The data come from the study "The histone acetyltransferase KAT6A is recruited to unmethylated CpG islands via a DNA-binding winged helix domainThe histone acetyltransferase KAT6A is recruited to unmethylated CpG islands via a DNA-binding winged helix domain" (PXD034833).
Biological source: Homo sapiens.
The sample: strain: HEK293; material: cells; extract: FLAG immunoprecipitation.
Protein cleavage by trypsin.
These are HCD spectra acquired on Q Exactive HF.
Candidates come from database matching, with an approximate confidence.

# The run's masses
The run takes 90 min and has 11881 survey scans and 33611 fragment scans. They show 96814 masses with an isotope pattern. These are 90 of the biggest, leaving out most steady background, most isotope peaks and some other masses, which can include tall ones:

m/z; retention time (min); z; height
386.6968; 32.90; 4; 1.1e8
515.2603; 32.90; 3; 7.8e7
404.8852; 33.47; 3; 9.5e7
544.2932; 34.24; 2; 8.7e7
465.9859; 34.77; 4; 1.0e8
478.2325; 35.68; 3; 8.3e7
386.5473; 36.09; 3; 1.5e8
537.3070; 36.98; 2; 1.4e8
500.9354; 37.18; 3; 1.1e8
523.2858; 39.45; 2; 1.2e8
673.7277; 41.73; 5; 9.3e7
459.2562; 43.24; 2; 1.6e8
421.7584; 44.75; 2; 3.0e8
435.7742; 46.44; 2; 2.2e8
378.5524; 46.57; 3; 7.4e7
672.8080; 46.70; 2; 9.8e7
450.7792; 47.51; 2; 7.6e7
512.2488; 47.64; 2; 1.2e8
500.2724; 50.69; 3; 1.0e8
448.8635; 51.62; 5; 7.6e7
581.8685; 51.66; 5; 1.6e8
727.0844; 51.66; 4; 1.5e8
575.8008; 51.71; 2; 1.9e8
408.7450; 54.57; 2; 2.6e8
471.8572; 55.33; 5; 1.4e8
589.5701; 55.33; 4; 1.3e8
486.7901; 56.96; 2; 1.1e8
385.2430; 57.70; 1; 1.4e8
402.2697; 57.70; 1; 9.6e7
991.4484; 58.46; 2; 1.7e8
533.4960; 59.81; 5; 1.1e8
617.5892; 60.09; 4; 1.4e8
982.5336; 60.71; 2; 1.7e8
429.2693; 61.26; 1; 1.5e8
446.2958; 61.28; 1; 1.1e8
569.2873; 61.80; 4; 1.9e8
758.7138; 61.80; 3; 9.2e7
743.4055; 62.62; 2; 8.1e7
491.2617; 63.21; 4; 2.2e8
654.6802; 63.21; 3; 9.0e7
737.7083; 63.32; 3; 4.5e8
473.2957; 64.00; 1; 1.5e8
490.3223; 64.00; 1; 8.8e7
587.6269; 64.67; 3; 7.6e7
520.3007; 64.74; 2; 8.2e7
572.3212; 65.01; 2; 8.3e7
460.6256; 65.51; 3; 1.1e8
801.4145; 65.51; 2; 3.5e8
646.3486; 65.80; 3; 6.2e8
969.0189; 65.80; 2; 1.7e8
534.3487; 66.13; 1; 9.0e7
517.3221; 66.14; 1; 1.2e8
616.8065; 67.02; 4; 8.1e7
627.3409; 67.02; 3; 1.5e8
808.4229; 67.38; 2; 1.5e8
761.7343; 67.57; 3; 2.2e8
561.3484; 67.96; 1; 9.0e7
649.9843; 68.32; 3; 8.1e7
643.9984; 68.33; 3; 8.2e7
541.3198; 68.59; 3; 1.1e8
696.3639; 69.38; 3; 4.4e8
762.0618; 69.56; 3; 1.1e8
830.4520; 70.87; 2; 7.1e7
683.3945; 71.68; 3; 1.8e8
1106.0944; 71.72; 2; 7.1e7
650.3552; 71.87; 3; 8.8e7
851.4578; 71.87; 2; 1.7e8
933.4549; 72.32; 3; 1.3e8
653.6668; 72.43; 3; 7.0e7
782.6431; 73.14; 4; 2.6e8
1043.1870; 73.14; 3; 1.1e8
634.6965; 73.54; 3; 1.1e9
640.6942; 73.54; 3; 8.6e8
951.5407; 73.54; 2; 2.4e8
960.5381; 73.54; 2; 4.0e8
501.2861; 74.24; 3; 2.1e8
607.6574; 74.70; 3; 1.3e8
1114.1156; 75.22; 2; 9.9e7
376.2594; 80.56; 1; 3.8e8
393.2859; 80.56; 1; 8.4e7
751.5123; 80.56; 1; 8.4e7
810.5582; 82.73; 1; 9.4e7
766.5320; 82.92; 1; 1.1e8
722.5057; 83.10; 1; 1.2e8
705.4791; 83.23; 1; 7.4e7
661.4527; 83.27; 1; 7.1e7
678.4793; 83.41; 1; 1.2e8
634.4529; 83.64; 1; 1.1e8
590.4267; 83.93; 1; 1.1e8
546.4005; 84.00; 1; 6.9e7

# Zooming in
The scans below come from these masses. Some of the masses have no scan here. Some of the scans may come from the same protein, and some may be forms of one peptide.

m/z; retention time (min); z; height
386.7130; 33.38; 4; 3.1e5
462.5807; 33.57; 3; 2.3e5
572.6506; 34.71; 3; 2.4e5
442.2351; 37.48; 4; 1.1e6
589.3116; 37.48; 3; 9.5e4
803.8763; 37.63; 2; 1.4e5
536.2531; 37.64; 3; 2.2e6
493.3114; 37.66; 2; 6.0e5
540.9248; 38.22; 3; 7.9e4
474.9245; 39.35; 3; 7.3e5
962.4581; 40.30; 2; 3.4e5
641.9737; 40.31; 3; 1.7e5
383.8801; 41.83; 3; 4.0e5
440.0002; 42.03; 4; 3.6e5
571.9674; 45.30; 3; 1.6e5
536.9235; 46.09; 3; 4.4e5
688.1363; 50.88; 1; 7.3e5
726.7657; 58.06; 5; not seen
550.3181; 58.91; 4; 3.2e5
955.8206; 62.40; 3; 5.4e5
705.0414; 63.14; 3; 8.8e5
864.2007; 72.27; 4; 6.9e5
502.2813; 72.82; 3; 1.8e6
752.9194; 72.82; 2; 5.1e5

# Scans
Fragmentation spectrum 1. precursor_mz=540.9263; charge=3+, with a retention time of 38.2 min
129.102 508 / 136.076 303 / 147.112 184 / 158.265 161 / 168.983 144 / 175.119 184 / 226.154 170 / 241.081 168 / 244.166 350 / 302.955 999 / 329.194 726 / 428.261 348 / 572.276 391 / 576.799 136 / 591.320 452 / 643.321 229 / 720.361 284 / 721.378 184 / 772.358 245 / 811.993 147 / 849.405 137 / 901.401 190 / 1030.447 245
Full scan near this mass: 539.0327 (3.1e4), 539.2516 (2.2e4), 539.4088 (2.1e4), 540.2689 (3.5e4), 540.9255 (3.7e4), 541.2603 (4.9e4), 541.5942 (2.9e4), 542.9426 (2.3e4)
Identified fragments: 175.119 = y(1), 329.194 = y(3), 428.261 = y(4), 591.320 = y(5), 720.361 = y(6), 849.405 = y(7), 572.276 = b(6), 643.321 = b(7), 772.358 = b(8), 901.401 = b(9), 1030.447 = b(10), 136.076 = immonium Y
Peptide: GR[+14.0157]GTGEAEEEYVGPR
Estimated confidence: 75%
Other contenders: GRGTGE[+14.0157]AEEEYVGPR (prob. 10%)
Same sequence; the site is what is uncertain.
Protein: Bystin (BYSL, Q13895)

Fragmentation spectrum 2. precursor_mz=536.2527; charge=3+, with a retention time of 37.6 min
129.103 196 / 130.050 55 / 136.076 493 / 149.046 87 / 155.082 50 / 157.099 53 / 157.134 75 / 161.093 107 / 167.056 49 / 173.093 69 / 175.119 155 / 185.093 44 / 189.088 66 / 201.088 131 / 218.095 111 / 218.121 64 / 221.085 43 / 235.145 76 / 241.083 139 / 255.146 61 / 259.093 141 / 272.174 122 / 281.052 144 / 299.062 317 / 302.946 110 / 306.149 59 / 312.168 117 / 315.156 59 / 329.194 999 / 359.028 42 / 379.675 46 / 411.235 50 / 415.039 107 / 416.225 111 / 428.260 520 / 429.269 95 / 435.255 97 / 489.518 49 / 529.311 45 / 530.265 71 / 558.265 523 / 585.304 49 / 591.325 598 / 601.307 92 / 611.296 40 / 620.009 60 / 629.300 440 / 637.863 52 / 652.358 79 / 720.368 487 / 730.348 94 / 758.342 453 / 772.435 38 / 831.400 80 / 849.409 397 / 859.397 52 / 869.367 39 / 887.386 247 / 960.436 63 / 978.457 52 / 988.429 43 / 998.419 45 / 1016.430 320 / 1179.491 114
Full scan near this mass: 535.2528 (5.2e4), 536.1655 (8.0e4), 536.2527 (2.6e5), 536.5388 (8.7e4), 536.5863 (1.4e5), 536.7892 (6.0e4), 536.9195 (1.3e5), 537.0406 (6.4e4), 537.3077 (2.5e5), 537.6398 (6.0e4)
Identified fragments: 175.119 = y(1), 272.174 = y(2), 329.194 = y(3), 428.260 = y(4), 591.325 = y(5), 720.368 = y(6), 849.409 = y(7), 978.457 = y(8), 558.265 = b(6), 629.300 = b(7), 315.156 = b(7)²⁺, 758.342 = b(8), 379.675 = b(8)²⁺, 887.386 = b(9), 1016.430 = b(10), 1179.491 = b(11), 255.146 = y(2)-NH3, 312.168 = y(3)-NH3, 411.235 = y(4)-NH3, 831.400 = y(7)-H2O, 960.436 = y(8)-H2O, 611.296 = b(7)-H2O, 306.149 = b(7)-H2O²⁺, 869.367 = b(9)-H2O, 998.419 = b(10)-H2O, 530.265 = a(6), 601.307 = a(7), 730.348 = a(8), 859.397 = a(9), 988.429 = a(10), 129.103 = internal VG-CO, 155.082 = internal GP, 157.099 = internal VG, 173.093 = internal EA-CO, 201.088 = internal EA, 241.083 = internal EE-H2O, 259.093 = internal EE, 136.076 = immonium Y
Peptide: GRGTGEAEEEYVGPR
Estimated confidence: 99%
Protein: Bystin (BYSL, Q13895)

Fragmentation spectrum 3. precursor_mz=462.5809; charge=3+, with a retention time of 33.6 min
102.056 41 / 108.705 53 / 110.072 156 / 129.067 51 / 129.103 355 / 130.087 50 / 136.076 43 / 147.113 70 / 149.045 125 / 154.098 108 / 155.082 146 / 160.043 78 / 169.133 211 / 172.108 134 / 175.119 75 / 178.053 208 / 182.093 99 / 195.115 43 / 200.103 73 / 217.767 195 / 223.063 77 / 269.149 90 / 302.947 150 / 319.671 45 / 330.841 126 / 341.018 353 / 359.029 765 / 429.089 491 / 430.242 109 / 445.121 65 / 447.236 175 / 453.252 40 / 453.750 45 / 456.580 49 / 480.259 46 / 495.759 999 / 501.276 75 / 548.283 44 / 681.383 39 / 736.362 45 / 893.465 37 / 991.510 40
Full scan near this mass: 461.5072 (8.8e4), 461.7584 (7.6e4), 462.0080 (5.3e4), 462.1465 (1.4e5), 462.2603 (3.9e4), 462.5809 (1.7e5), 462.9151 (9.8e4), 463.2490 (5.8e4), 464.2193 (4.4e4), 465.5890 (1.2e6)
Identified fragments: 175.119 = y(1), 430.242 = y(4), 501.276 = y(5), 319.671 = y(6)²⁺, 893.465 = y(9), 447.236 = y(9)²⁺, 495.759 = y(10)²⁺, 200.103 = b(2), 182.093 = b(2)-H2O, 172.108 = a(2), 456.580 = prec-H2O³⁺, 110.072 = immonium H
Peptide: QAPVPPASHAPASR
Estimated confidence: 99%
Protein: Protein Daple (CCDC88C, Q9P219)

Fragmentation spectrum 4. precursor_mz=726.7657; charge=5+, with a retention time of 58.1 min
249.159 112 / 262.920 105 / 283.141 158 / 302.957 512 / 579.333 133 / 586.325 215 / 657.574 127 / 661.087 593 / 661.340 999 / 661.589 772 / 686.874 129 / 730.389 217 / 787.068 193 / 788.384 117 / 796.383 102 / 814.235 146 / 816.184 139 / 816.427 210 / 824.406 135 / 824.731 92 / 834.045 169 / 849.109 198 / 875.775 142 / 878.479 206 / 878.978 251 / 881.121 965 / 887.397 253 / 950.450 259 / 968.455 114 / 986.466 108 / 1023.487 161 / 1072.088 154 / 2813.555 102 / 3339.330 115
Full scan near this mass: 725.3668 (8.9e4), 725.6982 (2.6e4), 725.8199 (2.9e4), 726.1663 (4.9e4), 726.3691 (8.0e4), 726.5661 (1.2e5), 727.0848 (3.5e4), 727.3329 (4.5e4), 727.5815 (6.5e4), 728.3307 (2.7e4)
Identified fragments: 579.333 = y(5), 878.479 = y(8), 686.874 = y(13)²⁺, 730.389 = y(14)²⁺, 787.068 = y(23)³⁺, 881.121 = y(26)³⁺, 887.397 = b(10), 986.466 = b(11), 968.455 = b(11)-H2O, 283.141 = internal PGQ
Peptide: AGLSLSEGDGVPGQGC[+57.0215]SEGLPAKSPGRSPDLAPHLGR at M+3
Estimated confidence: 55%
Protein: Protein Daple (CCDC88C, Q9P219), if the peptide is right

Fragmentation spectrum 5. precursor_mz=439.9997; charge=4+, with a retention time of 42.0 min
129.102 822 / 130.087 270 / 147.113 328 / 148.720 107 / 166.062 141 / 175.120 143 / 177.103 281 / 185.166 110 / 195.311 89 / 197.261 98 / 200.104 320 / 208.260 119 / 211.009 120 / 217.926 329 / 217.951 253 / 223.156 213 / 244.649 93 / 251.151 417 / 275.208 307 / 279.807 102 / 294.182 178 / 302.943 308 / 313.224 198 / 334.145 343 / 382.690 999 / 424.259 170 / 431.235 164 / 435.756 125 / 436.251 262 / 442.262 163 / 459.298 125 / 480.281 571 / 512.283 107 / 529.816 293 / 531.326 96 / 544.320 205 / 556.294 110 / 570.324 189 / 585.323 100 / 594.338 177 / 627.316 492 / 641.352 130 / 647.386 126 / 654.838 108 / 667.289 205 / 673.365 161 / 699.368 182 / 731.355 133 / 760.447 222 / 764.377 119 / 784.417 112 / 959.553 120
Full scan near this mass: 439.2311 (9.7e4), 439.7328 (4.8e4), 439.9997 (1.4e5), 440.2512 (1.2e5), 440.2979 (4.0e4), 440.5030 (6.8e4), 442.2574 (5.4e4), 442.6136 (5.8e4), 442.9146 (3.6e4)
Identified fragments: 147.113 = y(1), 275.208 = y(2), 959.553 = y(8), 480.281 = y(8)²⁺, 529.816 = y(9)²⁺, 594.338 = y(10)²⁺, 313.224 = b(3), 442.262 = b(4), 570.324 = b(5), 699.368 = b(6), 129.102 = y(1)-H2O, 130.087 = y(1)-NH3, 435.756 = y(7)-H2O²⁺, 436.251 = y(7)-NH3²⁺, 424.259 = b(4)-H2O
Peptide: KALEQEVAQLEKDKK
Estimated confidence: 99%
Protein: Protein Daple (CCDC88C, Q9P219)

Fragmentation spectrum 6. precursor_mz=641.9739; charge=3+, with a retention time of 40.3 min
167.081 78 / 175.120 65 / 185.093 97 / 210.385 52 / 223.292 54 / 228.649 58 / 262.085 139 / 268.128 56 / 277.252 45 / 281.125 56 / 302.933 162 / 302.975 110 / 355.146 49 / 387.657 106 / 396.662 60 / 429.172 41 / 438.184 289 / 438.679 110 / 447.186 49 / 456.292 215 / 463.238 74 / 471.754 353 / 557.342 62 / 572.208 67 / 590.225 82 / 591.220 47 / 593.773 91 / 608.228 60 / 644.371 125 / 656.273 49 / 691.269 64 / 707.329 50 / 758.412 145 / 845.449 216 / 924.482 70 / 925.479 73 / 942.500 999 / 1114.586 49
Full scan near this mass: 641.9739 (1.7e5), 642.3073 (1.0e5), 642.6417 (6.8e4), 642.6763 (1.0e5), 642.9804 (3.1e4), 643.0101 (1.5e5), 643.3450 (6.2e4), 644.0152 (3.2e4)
Identified fragments: 175.120 = y(1), 456.292 = y(4), 228.649 = y(4)²⁺, 557.342 = y(5), 644.371 = y(6), 758.412 = y(7), 845.449 = y(8), 942.500 = y(9), 471.754 = y(9)²⁺, 1114.586 = y(11), 262.085 = b(2), 608.228 = b(6), 924.482 = y(9)-H2O, 925.479 = y(9)-NH3, 463.238 = y(9)-NH3²⁺, 590.225 = b(6)-H2O, 691.269 = b(7)-H2O, 167.081 = internal PS-H2O, 185.093 = internal PS
Peptide: TC[+57.0215]STSATTTAPSNSTPIAR
Estimated confidence: 99%
Protein: Protein Daple (CCDC88C, Q9P219)

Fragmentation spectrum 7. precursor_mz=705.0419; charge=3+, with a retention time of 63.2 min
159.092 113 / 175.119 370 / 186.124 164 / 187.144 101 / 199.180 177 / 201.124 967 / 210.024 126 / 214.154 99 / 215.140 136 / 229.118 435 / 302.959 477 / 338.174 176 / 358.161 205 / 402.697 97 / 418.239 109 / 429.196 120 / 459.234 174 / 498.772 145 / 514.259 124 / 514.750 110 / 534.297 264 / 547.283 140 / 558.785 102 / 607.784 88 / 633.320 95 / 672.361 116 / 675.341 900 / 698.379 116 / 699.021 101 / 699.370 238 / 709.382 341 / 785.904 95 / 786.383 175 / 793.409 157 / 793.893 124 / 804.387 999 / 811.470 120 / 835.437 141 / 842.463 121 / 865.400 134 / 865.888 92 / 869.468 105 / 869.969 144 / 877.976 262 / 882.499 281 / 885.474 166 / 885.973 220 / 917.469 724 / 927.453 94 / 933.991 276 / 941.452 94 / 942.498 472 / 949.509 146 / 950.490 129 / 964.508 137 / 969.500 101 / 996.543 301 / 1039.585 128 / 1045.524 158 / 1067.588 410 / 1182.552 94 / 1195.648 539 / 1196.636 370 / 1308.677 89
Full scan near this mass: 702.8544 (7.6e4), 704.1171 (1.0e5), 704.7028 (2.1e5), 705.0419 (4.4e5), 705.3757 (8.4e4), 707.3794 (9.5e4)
Identified fragments: 175.119 = y(1), 418.239 = y(3), 547.283 = y(4), 675.341 = y(6), 338.174 = y(6)²⁺, 804.387 = y(7), 402.697 = y(7)²⁺, 917.469 = y(8), 459.234 = y(8)²⁺, 1045.524 = y(9), 558.785 = y(10)²⁺, 785.904 = y(14)²⁺, 842.463 = y(15)²⁺, 877.976 = y(16)²⁺, 942.498 = y(17)²⁺, 229.118 = b(2), 358.161 = b(3), 429.196 = b(4), 698.379 = b(6), 811.470 = b(7), 882.499 = b(8), 996.543 = b(9), 498.772 = b(9)²⁺, 1067.588 = b(10), 534.297 = b(10)²⁺, 1195.648 = b(11), 969.500 = b(18)²⁺, 786.383 = y(7)-H2O, 514.259 = y(9)-H2O²⁺, 514.750 = y(9)-NH3²⁺, 869.468 = y(16)-NH3²⁺, 933.991 = y(17)-NH3²⁺, 201.124 = a(2), 1039.585 = a(10), 699.021 = prec-NH3³⁺, 869.969 = y(16)-NH3²⁺ 13C
Peptide: DLEALRLANAQLEGAEKDR at M+1
Estimated confidence: 99%
Protein: Protein Daple (CCDC88C, Q9P219)

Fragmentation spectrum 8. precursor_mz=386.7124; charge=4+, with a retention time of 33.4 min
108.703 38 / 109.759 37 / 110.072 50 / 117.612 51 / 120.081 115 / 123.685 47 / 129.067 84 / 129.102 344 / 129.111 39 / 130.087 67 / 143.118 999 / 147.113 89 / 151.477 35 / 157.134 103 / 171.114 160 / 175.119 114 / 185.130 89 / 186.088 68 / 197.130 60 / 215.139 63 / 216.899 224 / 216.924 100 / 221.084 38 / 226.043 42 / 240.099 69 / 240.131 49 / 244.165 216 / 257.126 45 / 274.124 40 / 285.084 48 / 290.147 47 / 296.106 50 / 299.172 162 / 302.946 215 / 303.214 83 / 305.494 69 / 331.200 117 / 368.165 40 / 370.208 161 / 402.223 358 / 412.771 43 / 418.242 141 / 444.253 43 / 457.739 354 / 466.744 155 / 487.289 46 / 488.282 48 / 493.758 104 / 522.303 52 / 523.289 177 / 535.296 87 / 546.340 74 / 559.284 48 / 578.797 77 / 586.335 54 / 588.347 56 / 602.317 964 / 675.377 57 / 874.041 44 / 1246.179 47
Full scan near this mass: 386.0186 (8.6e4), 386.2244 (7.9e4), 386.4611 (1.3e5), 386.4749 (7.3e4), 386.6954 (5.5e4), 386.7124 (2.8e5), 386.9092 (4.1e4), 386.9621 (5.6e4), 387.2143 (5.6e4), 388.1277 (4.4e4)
Identified fragments: 147.113 = y(1), 303.214 = y(2), 418.242 = y(3), 546.340 = y(4), 675.377 = y(5), 402.223 = y(7)²⁺, 466.744 = y(8)²⁺, 523.289 = y(9)²⁺, 185.130 = b(2), 299.172 = b(3), 370.208 = b(4), 129.102 = y(1)-H2O, 130.087 = y(1)-NH3, 457.739 = y(8)-H2O²⁺, 578.797 = y(10)-NH3²⁺, 157.134 = a(2), 257.126 = internal ANA
Peptide: LANAQLEGAEKDRK at M+1
Estimated confidence: 99%
Protein: Protein Daple (CCDC88C, Q9P219)

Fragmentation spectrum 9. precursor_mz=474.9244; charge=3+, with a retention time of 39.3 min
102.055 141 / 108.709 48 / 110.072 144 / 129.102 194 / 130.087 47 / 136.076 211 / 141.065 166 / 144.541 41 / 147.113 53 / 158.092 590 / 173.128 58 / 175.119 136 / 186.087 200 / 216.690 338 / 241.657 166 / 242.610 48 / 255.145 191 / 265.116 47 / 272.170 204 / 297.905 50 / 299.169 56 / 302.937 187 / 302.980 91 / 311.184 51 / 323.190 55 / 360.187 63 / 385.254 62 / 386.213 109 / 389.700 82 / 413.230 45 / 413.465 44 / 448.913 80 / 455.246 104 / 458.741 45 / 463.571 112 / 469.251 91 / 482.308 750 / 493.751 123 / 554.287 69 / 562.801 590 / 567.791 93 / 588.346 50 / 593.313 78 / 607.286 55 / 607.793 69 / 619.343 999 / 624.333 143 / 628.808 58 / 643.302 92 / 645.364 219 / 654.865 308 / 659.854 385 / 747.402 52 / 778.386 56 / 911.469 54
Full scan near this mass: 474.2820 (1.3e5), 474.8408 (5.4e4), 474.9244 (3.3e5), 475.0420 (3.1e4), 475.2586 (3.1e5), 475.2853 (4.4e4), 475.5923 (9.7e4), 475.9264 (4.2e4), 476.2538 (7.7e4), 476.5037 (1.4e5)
Identified fragments: 175.119 = y(1), 272.170 = y(2), 385.254 = y(3), 482.308 = y(4), 241.657 = y(4)²⁺, 645.364 = y(5), 323.190 = y(5)²⁺, 911.469 = y(7), 562.801 = y(9)²⁺, 619.343 = y(10)²⁺, 413.230 = y(10)³⁺, 654.865 = y(11)²⁺, 186.087 = b(2), 299.169 = b(3), 778.386 = b(7), 389.700 = b(7)²⁺, 255.145 = y(2)-NH3, 554.287 = y(9)-NH3²⁺, 567.791 = b(10)-NH3²⁺, 158.092 = a(2), 469.251 = prec-NH3³⁺, 102.055 = immonium E, 110.072 = immonium H, 136.076 = immonium Y
Peptide: NALGRHEYPLPR
Estimated confidence: 99%
Protein: Protein Daple (CCDC88C, Q9P219)

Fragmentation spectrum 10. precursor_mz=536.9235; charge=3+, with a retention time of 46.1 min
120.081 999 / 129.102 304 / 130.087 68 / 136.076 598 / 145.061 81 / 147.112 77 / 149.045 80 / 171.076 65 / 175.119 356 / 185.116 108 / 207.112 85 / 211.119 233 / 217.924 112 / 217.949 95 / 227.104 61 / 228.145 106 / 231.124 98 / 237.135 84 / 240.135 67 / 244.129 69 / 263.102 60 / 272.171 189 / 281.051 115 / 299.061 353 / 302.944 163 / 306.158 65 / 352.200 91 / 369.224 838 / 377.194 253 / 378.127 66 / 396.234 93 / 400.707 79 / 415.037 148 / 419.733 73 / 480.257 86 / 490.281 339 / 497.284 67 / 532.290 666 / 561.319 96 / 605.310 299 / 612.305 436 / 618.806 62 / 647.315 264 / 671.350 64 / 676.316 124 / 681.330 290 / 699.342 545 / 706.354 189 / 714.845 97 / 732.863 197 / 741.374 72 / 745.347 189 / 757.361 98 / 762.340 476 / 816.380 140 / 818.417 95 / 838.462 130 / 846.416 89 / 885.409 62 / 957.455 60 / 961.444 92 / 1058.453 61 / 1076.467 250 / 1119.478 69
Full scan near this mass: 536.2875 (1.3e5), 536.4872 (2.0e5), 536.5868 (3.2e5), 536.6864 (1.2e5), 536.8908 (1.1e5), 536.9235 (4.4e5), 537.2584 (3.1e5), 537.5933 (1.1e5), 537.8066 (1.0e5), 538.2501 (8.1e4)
Identified fragments: 175.119 = y(1), 306.158 = y(2), 377.194 = y(3), 490.281 = y(4), 605.310 = y(5), 706.354 = y(6), 618.806 = y(11)²⁺, 676.316 = y(12)²⁺, 732.863 = y(13)²⁺, 145.061 = b(2), 745.347 = b(7), 816.380 = b(8), 1119.478 = b(11), 237.135 = y(4)-NH3²⁺, 846.416 = y(8)-H2O, 961.444 = y(9)-H2O, 240.135 = b(3)-H2O, 612.305 = b(6)-H2O, 885.409 = b(9)-H2O
Peptide: GSLDRTDASTDLAMR
Estimated confidence: 90%
Protein: Protein Daple (CCDC88C, Q9P219)
Probable second peptide in the scan: ARPATDSFDDYPPR (3+, m/z 536.59): 228.145 = b(2), 272.171 = y(2), 369.224 = y(3), 396.234 = b(4), 497.284 = b(5), 532.290 = y(4), 647.315 = y(5), 699.342 = b(7), 762.340 = y(6), 1076.467 = b(10)

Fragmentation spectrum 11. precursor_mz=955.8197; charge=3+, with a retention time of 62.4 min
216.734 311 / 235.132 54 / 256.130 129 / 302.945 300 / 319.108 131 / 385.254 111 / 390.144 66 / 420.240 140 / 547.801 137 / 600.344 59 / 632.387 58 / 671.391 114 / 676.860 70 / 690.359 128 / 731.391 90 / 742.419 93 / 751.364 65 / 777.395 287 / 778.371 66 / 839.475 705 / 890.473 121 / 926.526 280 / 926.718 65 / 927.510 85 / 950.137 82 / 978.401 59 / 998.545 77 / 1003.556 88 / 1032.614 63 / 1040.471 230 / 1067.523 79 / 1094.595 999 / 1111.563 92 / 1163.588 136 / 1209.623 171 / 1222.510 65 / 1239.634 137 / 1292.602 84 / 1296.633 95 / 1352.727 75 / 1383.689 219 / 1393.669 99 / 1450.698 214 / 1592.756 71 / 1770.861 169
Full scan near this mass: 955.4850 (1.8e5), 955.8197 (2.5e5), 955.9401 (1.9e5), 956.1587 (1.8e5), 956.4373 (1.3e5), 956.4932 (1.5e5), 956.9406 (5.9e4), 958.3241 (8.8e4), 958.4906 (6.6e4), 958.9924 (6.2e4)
Identified fragments: 385.254 = y(3), 600.344 = y(5), 671.391 = y(6), 742.419 = y(7), 839.475 = y(8), 420.240 = y(8)²⁺, 1094.595 = y(11), 547.801 = y(11)²⁺, 1209.623 = y(12), 1296.633 = y(13), 1383.689 = y(14), 1067.523 = y(20)²⁺, 731.391 = b(7), 1111.563 = b(10), 1239.634 = b(11), 1352.727 = b(12), 676.860 = b(12)²⁺, 1770.861 = b(16), 256.130 = internal PAS
Peptide: LKSTVDSPPWQLESSDPASPAASQPLR at M+1
Estimated confidence: 99%
Protein: Protein Daple (CCDC88C, Q9P219)

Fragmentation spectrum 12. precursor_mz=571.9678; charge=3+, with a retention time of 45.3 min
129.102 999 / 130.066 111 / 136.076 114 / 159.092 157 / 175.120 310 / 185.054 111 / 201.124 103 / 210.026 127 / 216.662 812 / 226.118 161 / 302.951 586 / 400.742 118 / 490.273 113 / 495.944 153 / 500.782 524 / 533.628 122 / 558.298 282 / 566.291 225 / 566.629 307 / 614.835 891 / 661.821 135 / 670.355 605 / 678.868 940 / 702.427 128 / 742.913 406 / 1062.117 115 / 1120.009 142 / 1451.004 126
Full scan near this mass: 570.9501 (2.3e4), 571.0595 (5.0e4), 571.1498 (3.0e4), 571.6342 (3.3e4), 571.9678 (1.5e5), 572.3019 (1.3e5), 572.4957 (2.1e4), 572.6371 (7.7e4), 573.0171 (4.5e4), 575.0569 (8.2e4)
Identified fragments: 175.120 = y(1), 400.742 = y(6)²⁺, 500.782 = y(8)²⁺, 558.298 = y(9)²⁺, 614.835 = y(10)²⁺, 678.868 = y(11)²⁺, 742.913 = y(12)²⁺, 533.628 = y(13)³⁺, 670.355 = y(11)-NH3²⁺, 566.291 = prec-NH3³⁺, 566.629 = prec-NH3³⁺ 13C
Peptide: DNKQLDAENLELRR
Estimated confidence: 99%
Protein: Protein Daple (CCDC88C, Q9P219)

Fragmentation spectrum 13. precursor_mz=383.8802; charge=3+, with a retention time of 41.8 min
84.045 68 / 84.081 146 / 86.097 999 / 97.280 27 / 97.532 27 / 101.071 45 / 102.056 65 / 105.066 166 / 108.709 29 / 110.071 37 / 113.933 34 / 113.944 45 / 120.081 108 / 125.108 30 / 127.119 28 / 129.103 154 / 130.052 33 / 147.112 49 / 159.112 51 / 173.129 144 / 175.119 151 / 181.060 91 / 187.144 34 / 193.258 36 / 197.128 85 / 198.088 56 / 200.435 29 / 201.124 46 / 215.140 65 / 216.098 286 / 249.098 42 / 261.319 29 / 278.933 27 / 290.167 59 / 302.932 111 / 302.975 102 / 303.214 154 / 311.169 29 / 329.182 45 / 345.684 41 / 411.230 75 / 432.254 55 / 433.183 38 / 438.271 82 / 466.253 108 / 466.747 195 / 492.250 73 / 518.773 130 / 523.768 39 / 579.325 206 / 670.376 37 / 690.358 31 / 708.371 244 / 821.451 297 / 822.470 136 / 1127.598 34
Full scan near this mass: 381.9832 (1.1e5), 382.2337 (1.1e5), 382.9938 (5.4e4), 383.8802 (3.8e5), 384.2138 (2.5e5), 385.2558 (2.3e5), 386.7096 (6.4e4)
Identified fragments: 175.119 = y(1), 303.214 = y(2), 432.254 = y(3), 579.325 = y(4), 290.167 = y(4)²⁺, 708.371 = y(5), 821.451 = y(6), 411.230 = y(6)²⁺, 518.773 = y(8)²⁺, 201.124 = b(2), 329.182 = b(3), 690.358 = y(5)-H2O, 345.684 = y(5)-H2O²⁺, 466.253 = y(7)-H2O²⁺, 466.747 = y(7)-NH3²⁺, 311.169 = b(3)-H2O, 173.129 = a(2), 198.088 = internal SQ-H2O, 216.098 = internal SQ, 84.045 = immonium E-H2O, 84.081 = immonium K-NH3, 86.097 = immonium L/I, 101.071 = immonium Q, 102.056 = immonium E, 120.081 = immonium F
Peptide: LSQLEFEKR
Estimated confidence: 99%
Protein: Protein Daple (CCDC88C, Q9P219)

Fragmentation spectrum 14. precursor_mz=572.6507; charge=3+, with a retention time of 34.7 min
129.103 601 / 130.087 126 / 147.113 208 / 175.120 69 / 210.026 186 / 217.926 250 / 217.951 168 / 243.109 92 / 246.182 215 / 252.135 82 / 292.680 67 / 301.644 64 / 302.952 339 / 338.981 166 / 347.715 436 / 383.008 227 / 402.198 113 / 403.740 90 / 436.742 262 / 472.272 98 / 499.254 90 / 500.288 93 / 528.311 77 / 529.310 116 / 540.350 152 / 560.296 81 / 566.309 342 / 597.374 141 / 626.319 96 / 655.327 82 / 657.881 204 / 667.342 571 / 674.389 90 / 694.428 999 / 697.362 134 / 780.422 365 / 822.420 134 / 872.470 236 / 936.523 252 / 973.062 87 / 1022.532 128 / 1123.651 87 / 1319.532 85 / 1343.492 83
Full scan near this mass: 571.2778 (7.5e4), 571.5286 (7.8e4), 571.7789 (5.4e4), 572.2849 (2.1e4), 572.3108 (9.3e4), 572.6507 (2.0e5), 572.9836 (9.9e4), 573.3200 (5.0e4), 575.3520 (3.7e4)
Identified fragments: 147.113 = y(1), 540.350 = y(5), 597.374 = y(6), 694.428 = y(7), 347.715 = y(7)²⁺, 936.523 = y(10), 657.881 = y(14)²⁺, 402.198 = b(4), 499.254 = b(5), 667.342 = b(7), 780.422 = b(8), 1022.532 = b(11), 560.296 = b(12)²⁺, 129.103 = y(1)-H2O, 130.087 = y(1)-NH3, 243.109 = internal GGQ, 252.135 = internal PGP
Peptide: KASDPPAIGGQPGPPAKK
Estimated confidence: 90%
Protein: Protein Daple (CCDC88C, Q9P219)

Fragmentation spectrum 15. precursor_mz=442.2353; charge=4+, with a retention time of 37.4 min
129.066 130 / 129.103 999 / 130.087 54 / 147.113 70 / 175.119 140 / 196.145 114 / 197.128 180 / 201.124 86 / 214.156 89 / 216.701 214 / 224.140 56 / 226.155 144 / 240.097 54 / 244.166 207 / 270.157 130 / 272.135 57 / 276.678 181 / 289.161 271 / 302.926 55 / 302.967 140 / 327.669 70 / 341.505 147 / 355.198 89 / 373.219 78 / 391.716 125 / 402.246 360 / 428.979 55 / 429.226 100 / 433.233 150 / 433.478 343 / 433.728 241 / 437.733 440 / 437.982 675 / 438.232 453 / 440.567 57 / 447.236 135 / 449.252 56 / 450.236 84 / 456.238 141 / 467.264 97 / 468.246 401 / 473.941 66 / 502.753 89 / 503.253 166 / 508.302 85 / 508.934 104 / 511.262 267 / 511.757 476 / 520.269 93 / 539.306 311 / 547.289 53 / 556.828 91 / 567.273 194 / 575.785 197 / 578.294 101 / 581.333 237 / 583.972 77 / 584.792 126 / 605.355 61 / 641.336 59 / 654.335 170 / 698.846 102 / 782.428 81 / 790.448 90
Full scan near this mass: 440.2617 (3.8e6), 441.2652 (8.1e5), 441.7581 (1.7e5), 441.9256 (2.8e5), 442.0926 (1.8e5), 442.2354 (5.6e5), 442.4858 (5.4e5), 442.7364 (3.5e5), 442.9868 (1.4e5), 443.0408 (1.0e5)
Identified fragments: 175.119 = y(1), 289.161 = y(2), 402.246 = y(3), 539.306 = y(4), 270.157 = y(4)²⁺, 654.335 = y(5), 327.669 = y(5)²⁺, 782.428 = y(6), 391.716 = y(6)²⁺, 456.238 = y(7)²⁺, 520.269 = y(8)²⁺, 584.792 = y(9)²⁺, 641.336 = y(10)²⁺, 698.846 = y(11)²⁺, 508.934 = y(12)³⁺, 272.135 = y(2)-NH3, 447.236 = y(7)-H2O²⁺, 511.262 = y(8)-H2O²⁺, 511.757 = y(8)-NH3²⁺, 575.785 = y(9)-H2O²⁺, 224.140 = b(2)-H2O, 467.264 = b(4)-H2O, 468.246 = b(4)-NH3, 581.333 = b(5)-NH3, 355.198 = b(6)-H2O²⁺, 214.156 = a(2), 437.733 = prec-H2O⁴⁺, 437.982 = prec-NH3⁴⁺, 438.232 = prec-NH3⁴⁺ 13C
Peptide: QIKDLEQEKDHLNR
Estimated confidence: 99%
Protein: Protein Daple (CCDC88C, Q9P219)

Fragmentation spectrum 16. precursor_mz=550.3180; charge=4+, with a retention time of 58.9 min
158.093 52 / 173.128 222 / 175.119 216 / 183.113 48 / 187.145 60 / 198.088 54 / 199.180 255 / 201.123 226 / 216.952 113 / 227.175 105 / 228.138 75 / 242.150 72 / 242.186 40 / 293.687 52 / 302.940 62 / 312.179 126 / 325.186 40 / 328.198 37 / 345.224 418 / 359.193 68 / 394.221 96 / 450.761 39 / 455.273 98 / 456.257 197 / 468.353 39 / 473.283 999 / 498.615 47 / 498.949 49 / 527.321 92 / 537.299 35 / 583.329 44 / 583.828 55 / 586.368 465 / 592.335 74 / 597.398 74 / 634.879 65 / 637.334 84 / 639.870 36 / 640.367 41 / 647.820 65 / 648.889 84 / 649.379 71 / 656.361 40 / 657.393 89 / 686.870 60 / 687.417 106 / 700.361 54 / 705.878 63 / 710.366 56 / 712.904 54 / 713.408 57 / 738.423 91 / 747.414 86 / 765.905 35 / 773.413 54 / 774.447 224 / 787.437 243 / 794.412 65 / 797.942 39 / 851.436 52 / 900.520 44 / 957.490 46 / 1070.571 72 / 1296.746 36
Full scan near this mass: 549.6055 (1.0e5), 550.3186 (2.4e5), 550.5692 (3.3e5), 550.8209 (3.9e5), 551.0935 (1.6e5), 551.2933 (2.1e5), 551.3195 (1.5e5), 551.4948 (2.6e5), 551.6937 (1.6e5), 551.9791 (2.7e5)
Identified fragments: 175.119 = y(1), 345.224 = y(3), 473.283 = y(4), 586.368 = y(5), 293.687 = y(5)²⁺, 687.417 = y(6), 774.447 = y(7), 227.175 = b(2), 468.353 = b(4), 597.398 = b(5), 592.335 = b(10)²⁺, 1296.746 = b(11), 712.904 = b(12)²⁺, 158.093 = y(1)-NH3, 328.198 = y(3)-NH3, 455.273 = y(4)-H2O, 456.257 = y(4)-NH3, 583.329 = b(10)-H2O²⁺, 583.828 = b(10)-NH3²⁺, 639.870 = b(11)-H2O²⁺, 640.367 = b(11)-NH3²⁺, 747.414 = b(13)-H2O²⁺, 797.942 = b(14)-H2O²⁺, 199.180 = a(2), 173.128 = internal SL-CO, 183.113 = internal SL-H2O, 201.123 = internal SL, 242.150 = internal LQ, 242.186 = internal LK, 713.408 = b(12)²⁺ 13C
Peptide: ILKLEKENQSLQSTIQGLR
Estimated confidence: 99%
Protein: Protein Daple (CCDC88C, Q9P219)

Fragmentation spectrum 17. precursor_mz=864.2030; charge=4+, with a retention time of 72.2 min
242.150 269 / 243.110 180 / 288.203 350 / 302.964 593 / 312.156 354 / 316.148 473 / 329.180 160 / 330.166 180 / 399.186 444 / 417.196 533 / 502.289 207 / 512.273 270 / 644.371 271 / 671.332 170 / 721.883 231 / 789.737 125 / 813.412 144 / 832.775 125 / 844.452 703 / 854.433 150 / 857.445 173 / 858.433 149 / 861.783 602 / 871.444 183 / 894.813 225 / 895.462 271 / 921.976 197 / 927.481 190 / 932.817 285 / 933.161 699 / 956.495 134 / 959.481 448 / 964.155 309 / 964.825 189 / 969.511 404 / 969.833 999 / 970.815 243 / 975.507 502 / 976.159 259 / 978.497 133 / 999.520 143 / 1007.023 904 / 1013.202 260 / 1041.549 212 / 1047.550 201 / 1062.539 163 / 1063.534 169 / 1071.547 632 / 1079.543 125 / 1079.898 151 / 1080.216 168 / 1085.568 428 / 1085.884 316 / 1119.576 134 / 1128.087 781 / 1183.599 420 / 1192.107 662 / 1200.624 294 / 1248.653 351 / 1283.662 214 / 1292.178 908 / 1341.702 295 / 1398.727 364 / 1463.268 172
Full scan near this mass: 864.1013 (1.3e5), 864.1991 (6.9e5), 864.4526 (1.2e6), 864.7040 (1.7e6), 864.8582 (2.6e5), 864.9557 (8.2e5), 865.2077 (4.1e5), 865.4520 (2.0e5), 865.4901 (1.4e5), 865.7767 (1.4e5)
Identified fragments: 288.203 = y(2), 644.371 = y(5), 844.452 = y(7), 959.481 = y(8), 1200.624 = y(10), 721.883 = y(12)²⁺, 857.445 = y(14)²⁺, 921.976 = y(15)²⁺, 978.497 = y(16)²⁺, 1007.023 = y(17)²⁺, 1128.087 = y(19)²⁺, 1192.107 = y(20)²⁺, 1248.653 = y(21)²⁺, 832.775 = y(21)³⁺, 1292.178 = y(22)²⁺, 861.783 = y(22)³⁺, 1341.702 = y(23)²⁺, 894.813 = y(23)³⁺, 1398.727 = y(24)²⁺, 932.817 = y(24)³⁺, 316.148 = b(3), 417.196 = b(4), 871.444 = b(8), 1071.547 = b(10), 1063.534 = b(19)²⁺, 975.507 = b(26)³⁺, 1013.202 = b(27)³⁺, 1183.599 = y(10)-NH3, 969.511 = y(16)-H2O²⁺, 1062.539 = y(18)-H2O²⁺, 1119.576 = y(19)-NH3²⁺, 1283.662 = y(22)-NH3²⁺, 399.186 = b(4)-H2O, 512.273 = b(5)-H2O, 854.433 = b(8)-NH3, 242.150 = internal LQ, 243.110 = internal QN, 312.156 = internal LDT-H2O, 329.180 = internal SLQ, 330.166 = internal LDT
Peptide: SLDTLQNVSLQLEGLERDNKQLDAENLELR
Estimated confidence: 99%
Protein: Protein Daple (CCDC88C, Q9P219)

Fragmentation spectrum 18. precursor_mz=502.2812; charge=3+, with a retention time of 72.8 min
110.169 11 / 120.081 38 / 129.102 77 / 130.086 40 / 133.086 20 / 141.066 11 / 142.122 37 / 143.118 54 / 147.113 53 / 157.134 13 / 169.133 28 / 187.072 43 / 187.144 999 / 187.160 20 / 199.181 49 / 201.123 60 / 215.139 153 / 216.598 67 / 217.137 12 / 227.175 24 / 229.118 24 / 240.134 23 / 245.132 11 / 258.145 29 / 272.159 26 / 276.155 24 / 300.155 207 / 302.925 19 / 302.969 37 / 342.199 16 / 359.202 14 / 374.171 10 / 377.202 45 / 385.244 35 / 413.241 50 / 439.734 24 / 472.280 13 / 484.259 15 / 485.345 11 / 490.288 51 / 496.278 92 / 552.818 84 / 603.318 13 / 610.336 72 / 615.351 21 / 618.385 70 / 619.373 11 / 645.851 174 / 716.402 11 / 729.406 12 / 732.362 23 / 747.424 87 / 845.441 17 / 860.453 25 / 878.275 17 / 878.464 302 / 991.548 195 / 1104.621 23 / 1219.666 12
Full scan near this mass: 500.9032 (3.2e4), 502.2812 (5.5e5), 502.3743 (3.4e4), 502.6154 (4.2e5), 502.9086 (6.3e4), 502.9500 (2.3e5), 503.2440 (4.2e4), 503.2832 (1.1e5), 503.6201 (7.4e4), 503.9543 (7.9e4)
Identified fragments: 147.113 = y(1), 276.155 = y(2), 377.202 = y(3), 490.288 = y(4), 618.385 = y(5), 747.424 = y(6), 878.464 = y(7), 439.734 = y(7)²⁺, 991.548 = y(8), 496.278 = y(8)²⁺, 552.818 = y(9)²⁺, 1219.666 = y(10), 610.336 = y(10)²⁺, 645.851 = y(11)²⁺, 215.139 = b(2), 129.102 = y(1)-H2O, 130.086 = y(1)-NH3, 258.145 = y(2)-H2O, 472.280 = y(4)-H2O, 729.406 = y(6)-H2O, 860.453 = y(7)-H2O, 187.144 = a(2), 187.072 = internal AD, 199.181 = internal II-CO, 201.123 = internal DI-CO, 217.137 = internal IM-CO, 227.175 = internal II, 229.118 = internal DI, 245.132 = internal IM, 300.155 = internal LAD, 342.199 = internal DII, 374.171 = internal IME, 413.241 = internal LADI
Peptide: TLADIIMEKLTEK
Estimated confidence: 99%
Protein: Bystin (BYSL, Q13895)

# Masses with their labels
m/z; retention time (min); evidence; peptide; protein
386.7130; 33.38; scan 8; LANAQLEGAEKDRK at M+1; CCDC88C
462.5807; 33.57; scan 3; QAPVPPASHAPASR; CCDC88C
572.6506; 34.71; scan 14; KASDPPAIGGQPGPPAKK; CCDC88C
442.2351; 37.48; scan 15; QIKDLEQEKDHLNR; CCDC88C
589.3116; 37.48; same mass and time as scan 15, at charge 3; QIKDLEQEKDHLNR; CCDC88C
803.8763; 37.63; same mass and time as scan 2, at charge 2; GRGTGEAEEEYVGPR; BYSL
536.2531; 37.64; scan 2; GRGTGEAEEEYVGPR; BYSL
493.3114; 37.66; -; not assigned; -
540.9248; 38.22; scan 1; GR[+14.0157]GTGEAEEEYVGPR (site uncertain); BYSL
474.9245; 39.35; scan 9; NALGRHEYPLPR; CCDC88C
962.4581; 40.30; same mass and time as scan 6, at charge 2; TC[+57.0215]STSATTTAPSNSTPIAR; CCDC88C
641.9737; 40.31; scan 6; TC[+57.0215]STSATTTAPSNSTPIAR; CCDC88C
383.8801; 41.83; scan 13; LSQLEFEKR; CCDC88C
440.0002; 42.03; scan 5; KALEQEVAQLEKDKK; CCDC88C
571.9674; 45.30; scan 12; DNKQLDAENLELRR; CCDC88C
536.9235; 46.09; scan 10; GSLDRTDASTDLAMR; CCDC88C
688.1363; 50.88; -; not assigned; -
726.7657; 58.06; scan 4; AGLSLSEGDGVPGQGC[+57.0215]SEGLPAKSPGRSPDLAPHLGR at M+3 (uncertain); CCDC88C, if the peptide is right
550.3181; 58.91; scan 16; ILKLEKENQSLQSTIQGLR; CCDC88C
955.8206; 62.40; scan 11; LKSTVDSPPWQLESSDPASPAASQPLR at M+1; CCDC88C
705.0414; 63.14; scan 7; DLEALRLANAQLEGAEKDR at M+1; CCDC88C
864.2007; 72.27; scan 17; SLDTLQNVSLQLEGLERDNKQLDAENLELR; CCDC88C
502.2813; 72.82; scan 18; TLADIIMEKLTEK; BYSL
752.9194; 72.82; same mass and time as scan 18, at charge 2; TLADIIMEKLTEK; BYSL

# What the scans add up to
- Scans 1, 2 and 18: 2 peptides of Bystin (BYSL, Q13895). These scans cover residues 39-53 and 146-158 of its 437 residues.
- Scans 3, 5, 6, 7, 8, 9, 10, 11, 12, 13, 14, 15, 16 and 17: 14 peptides of Protein Daple (CCDC88C, Q9P219). These scans cover residues 465-483, 555-568, 606-614, 681-711, 802-835, 1426-1452, 1495-1509, 1519-1537, 1626-1637, 1702-1719 and 1784-1797 of its 2028 residues. Scan 4 may belong here too.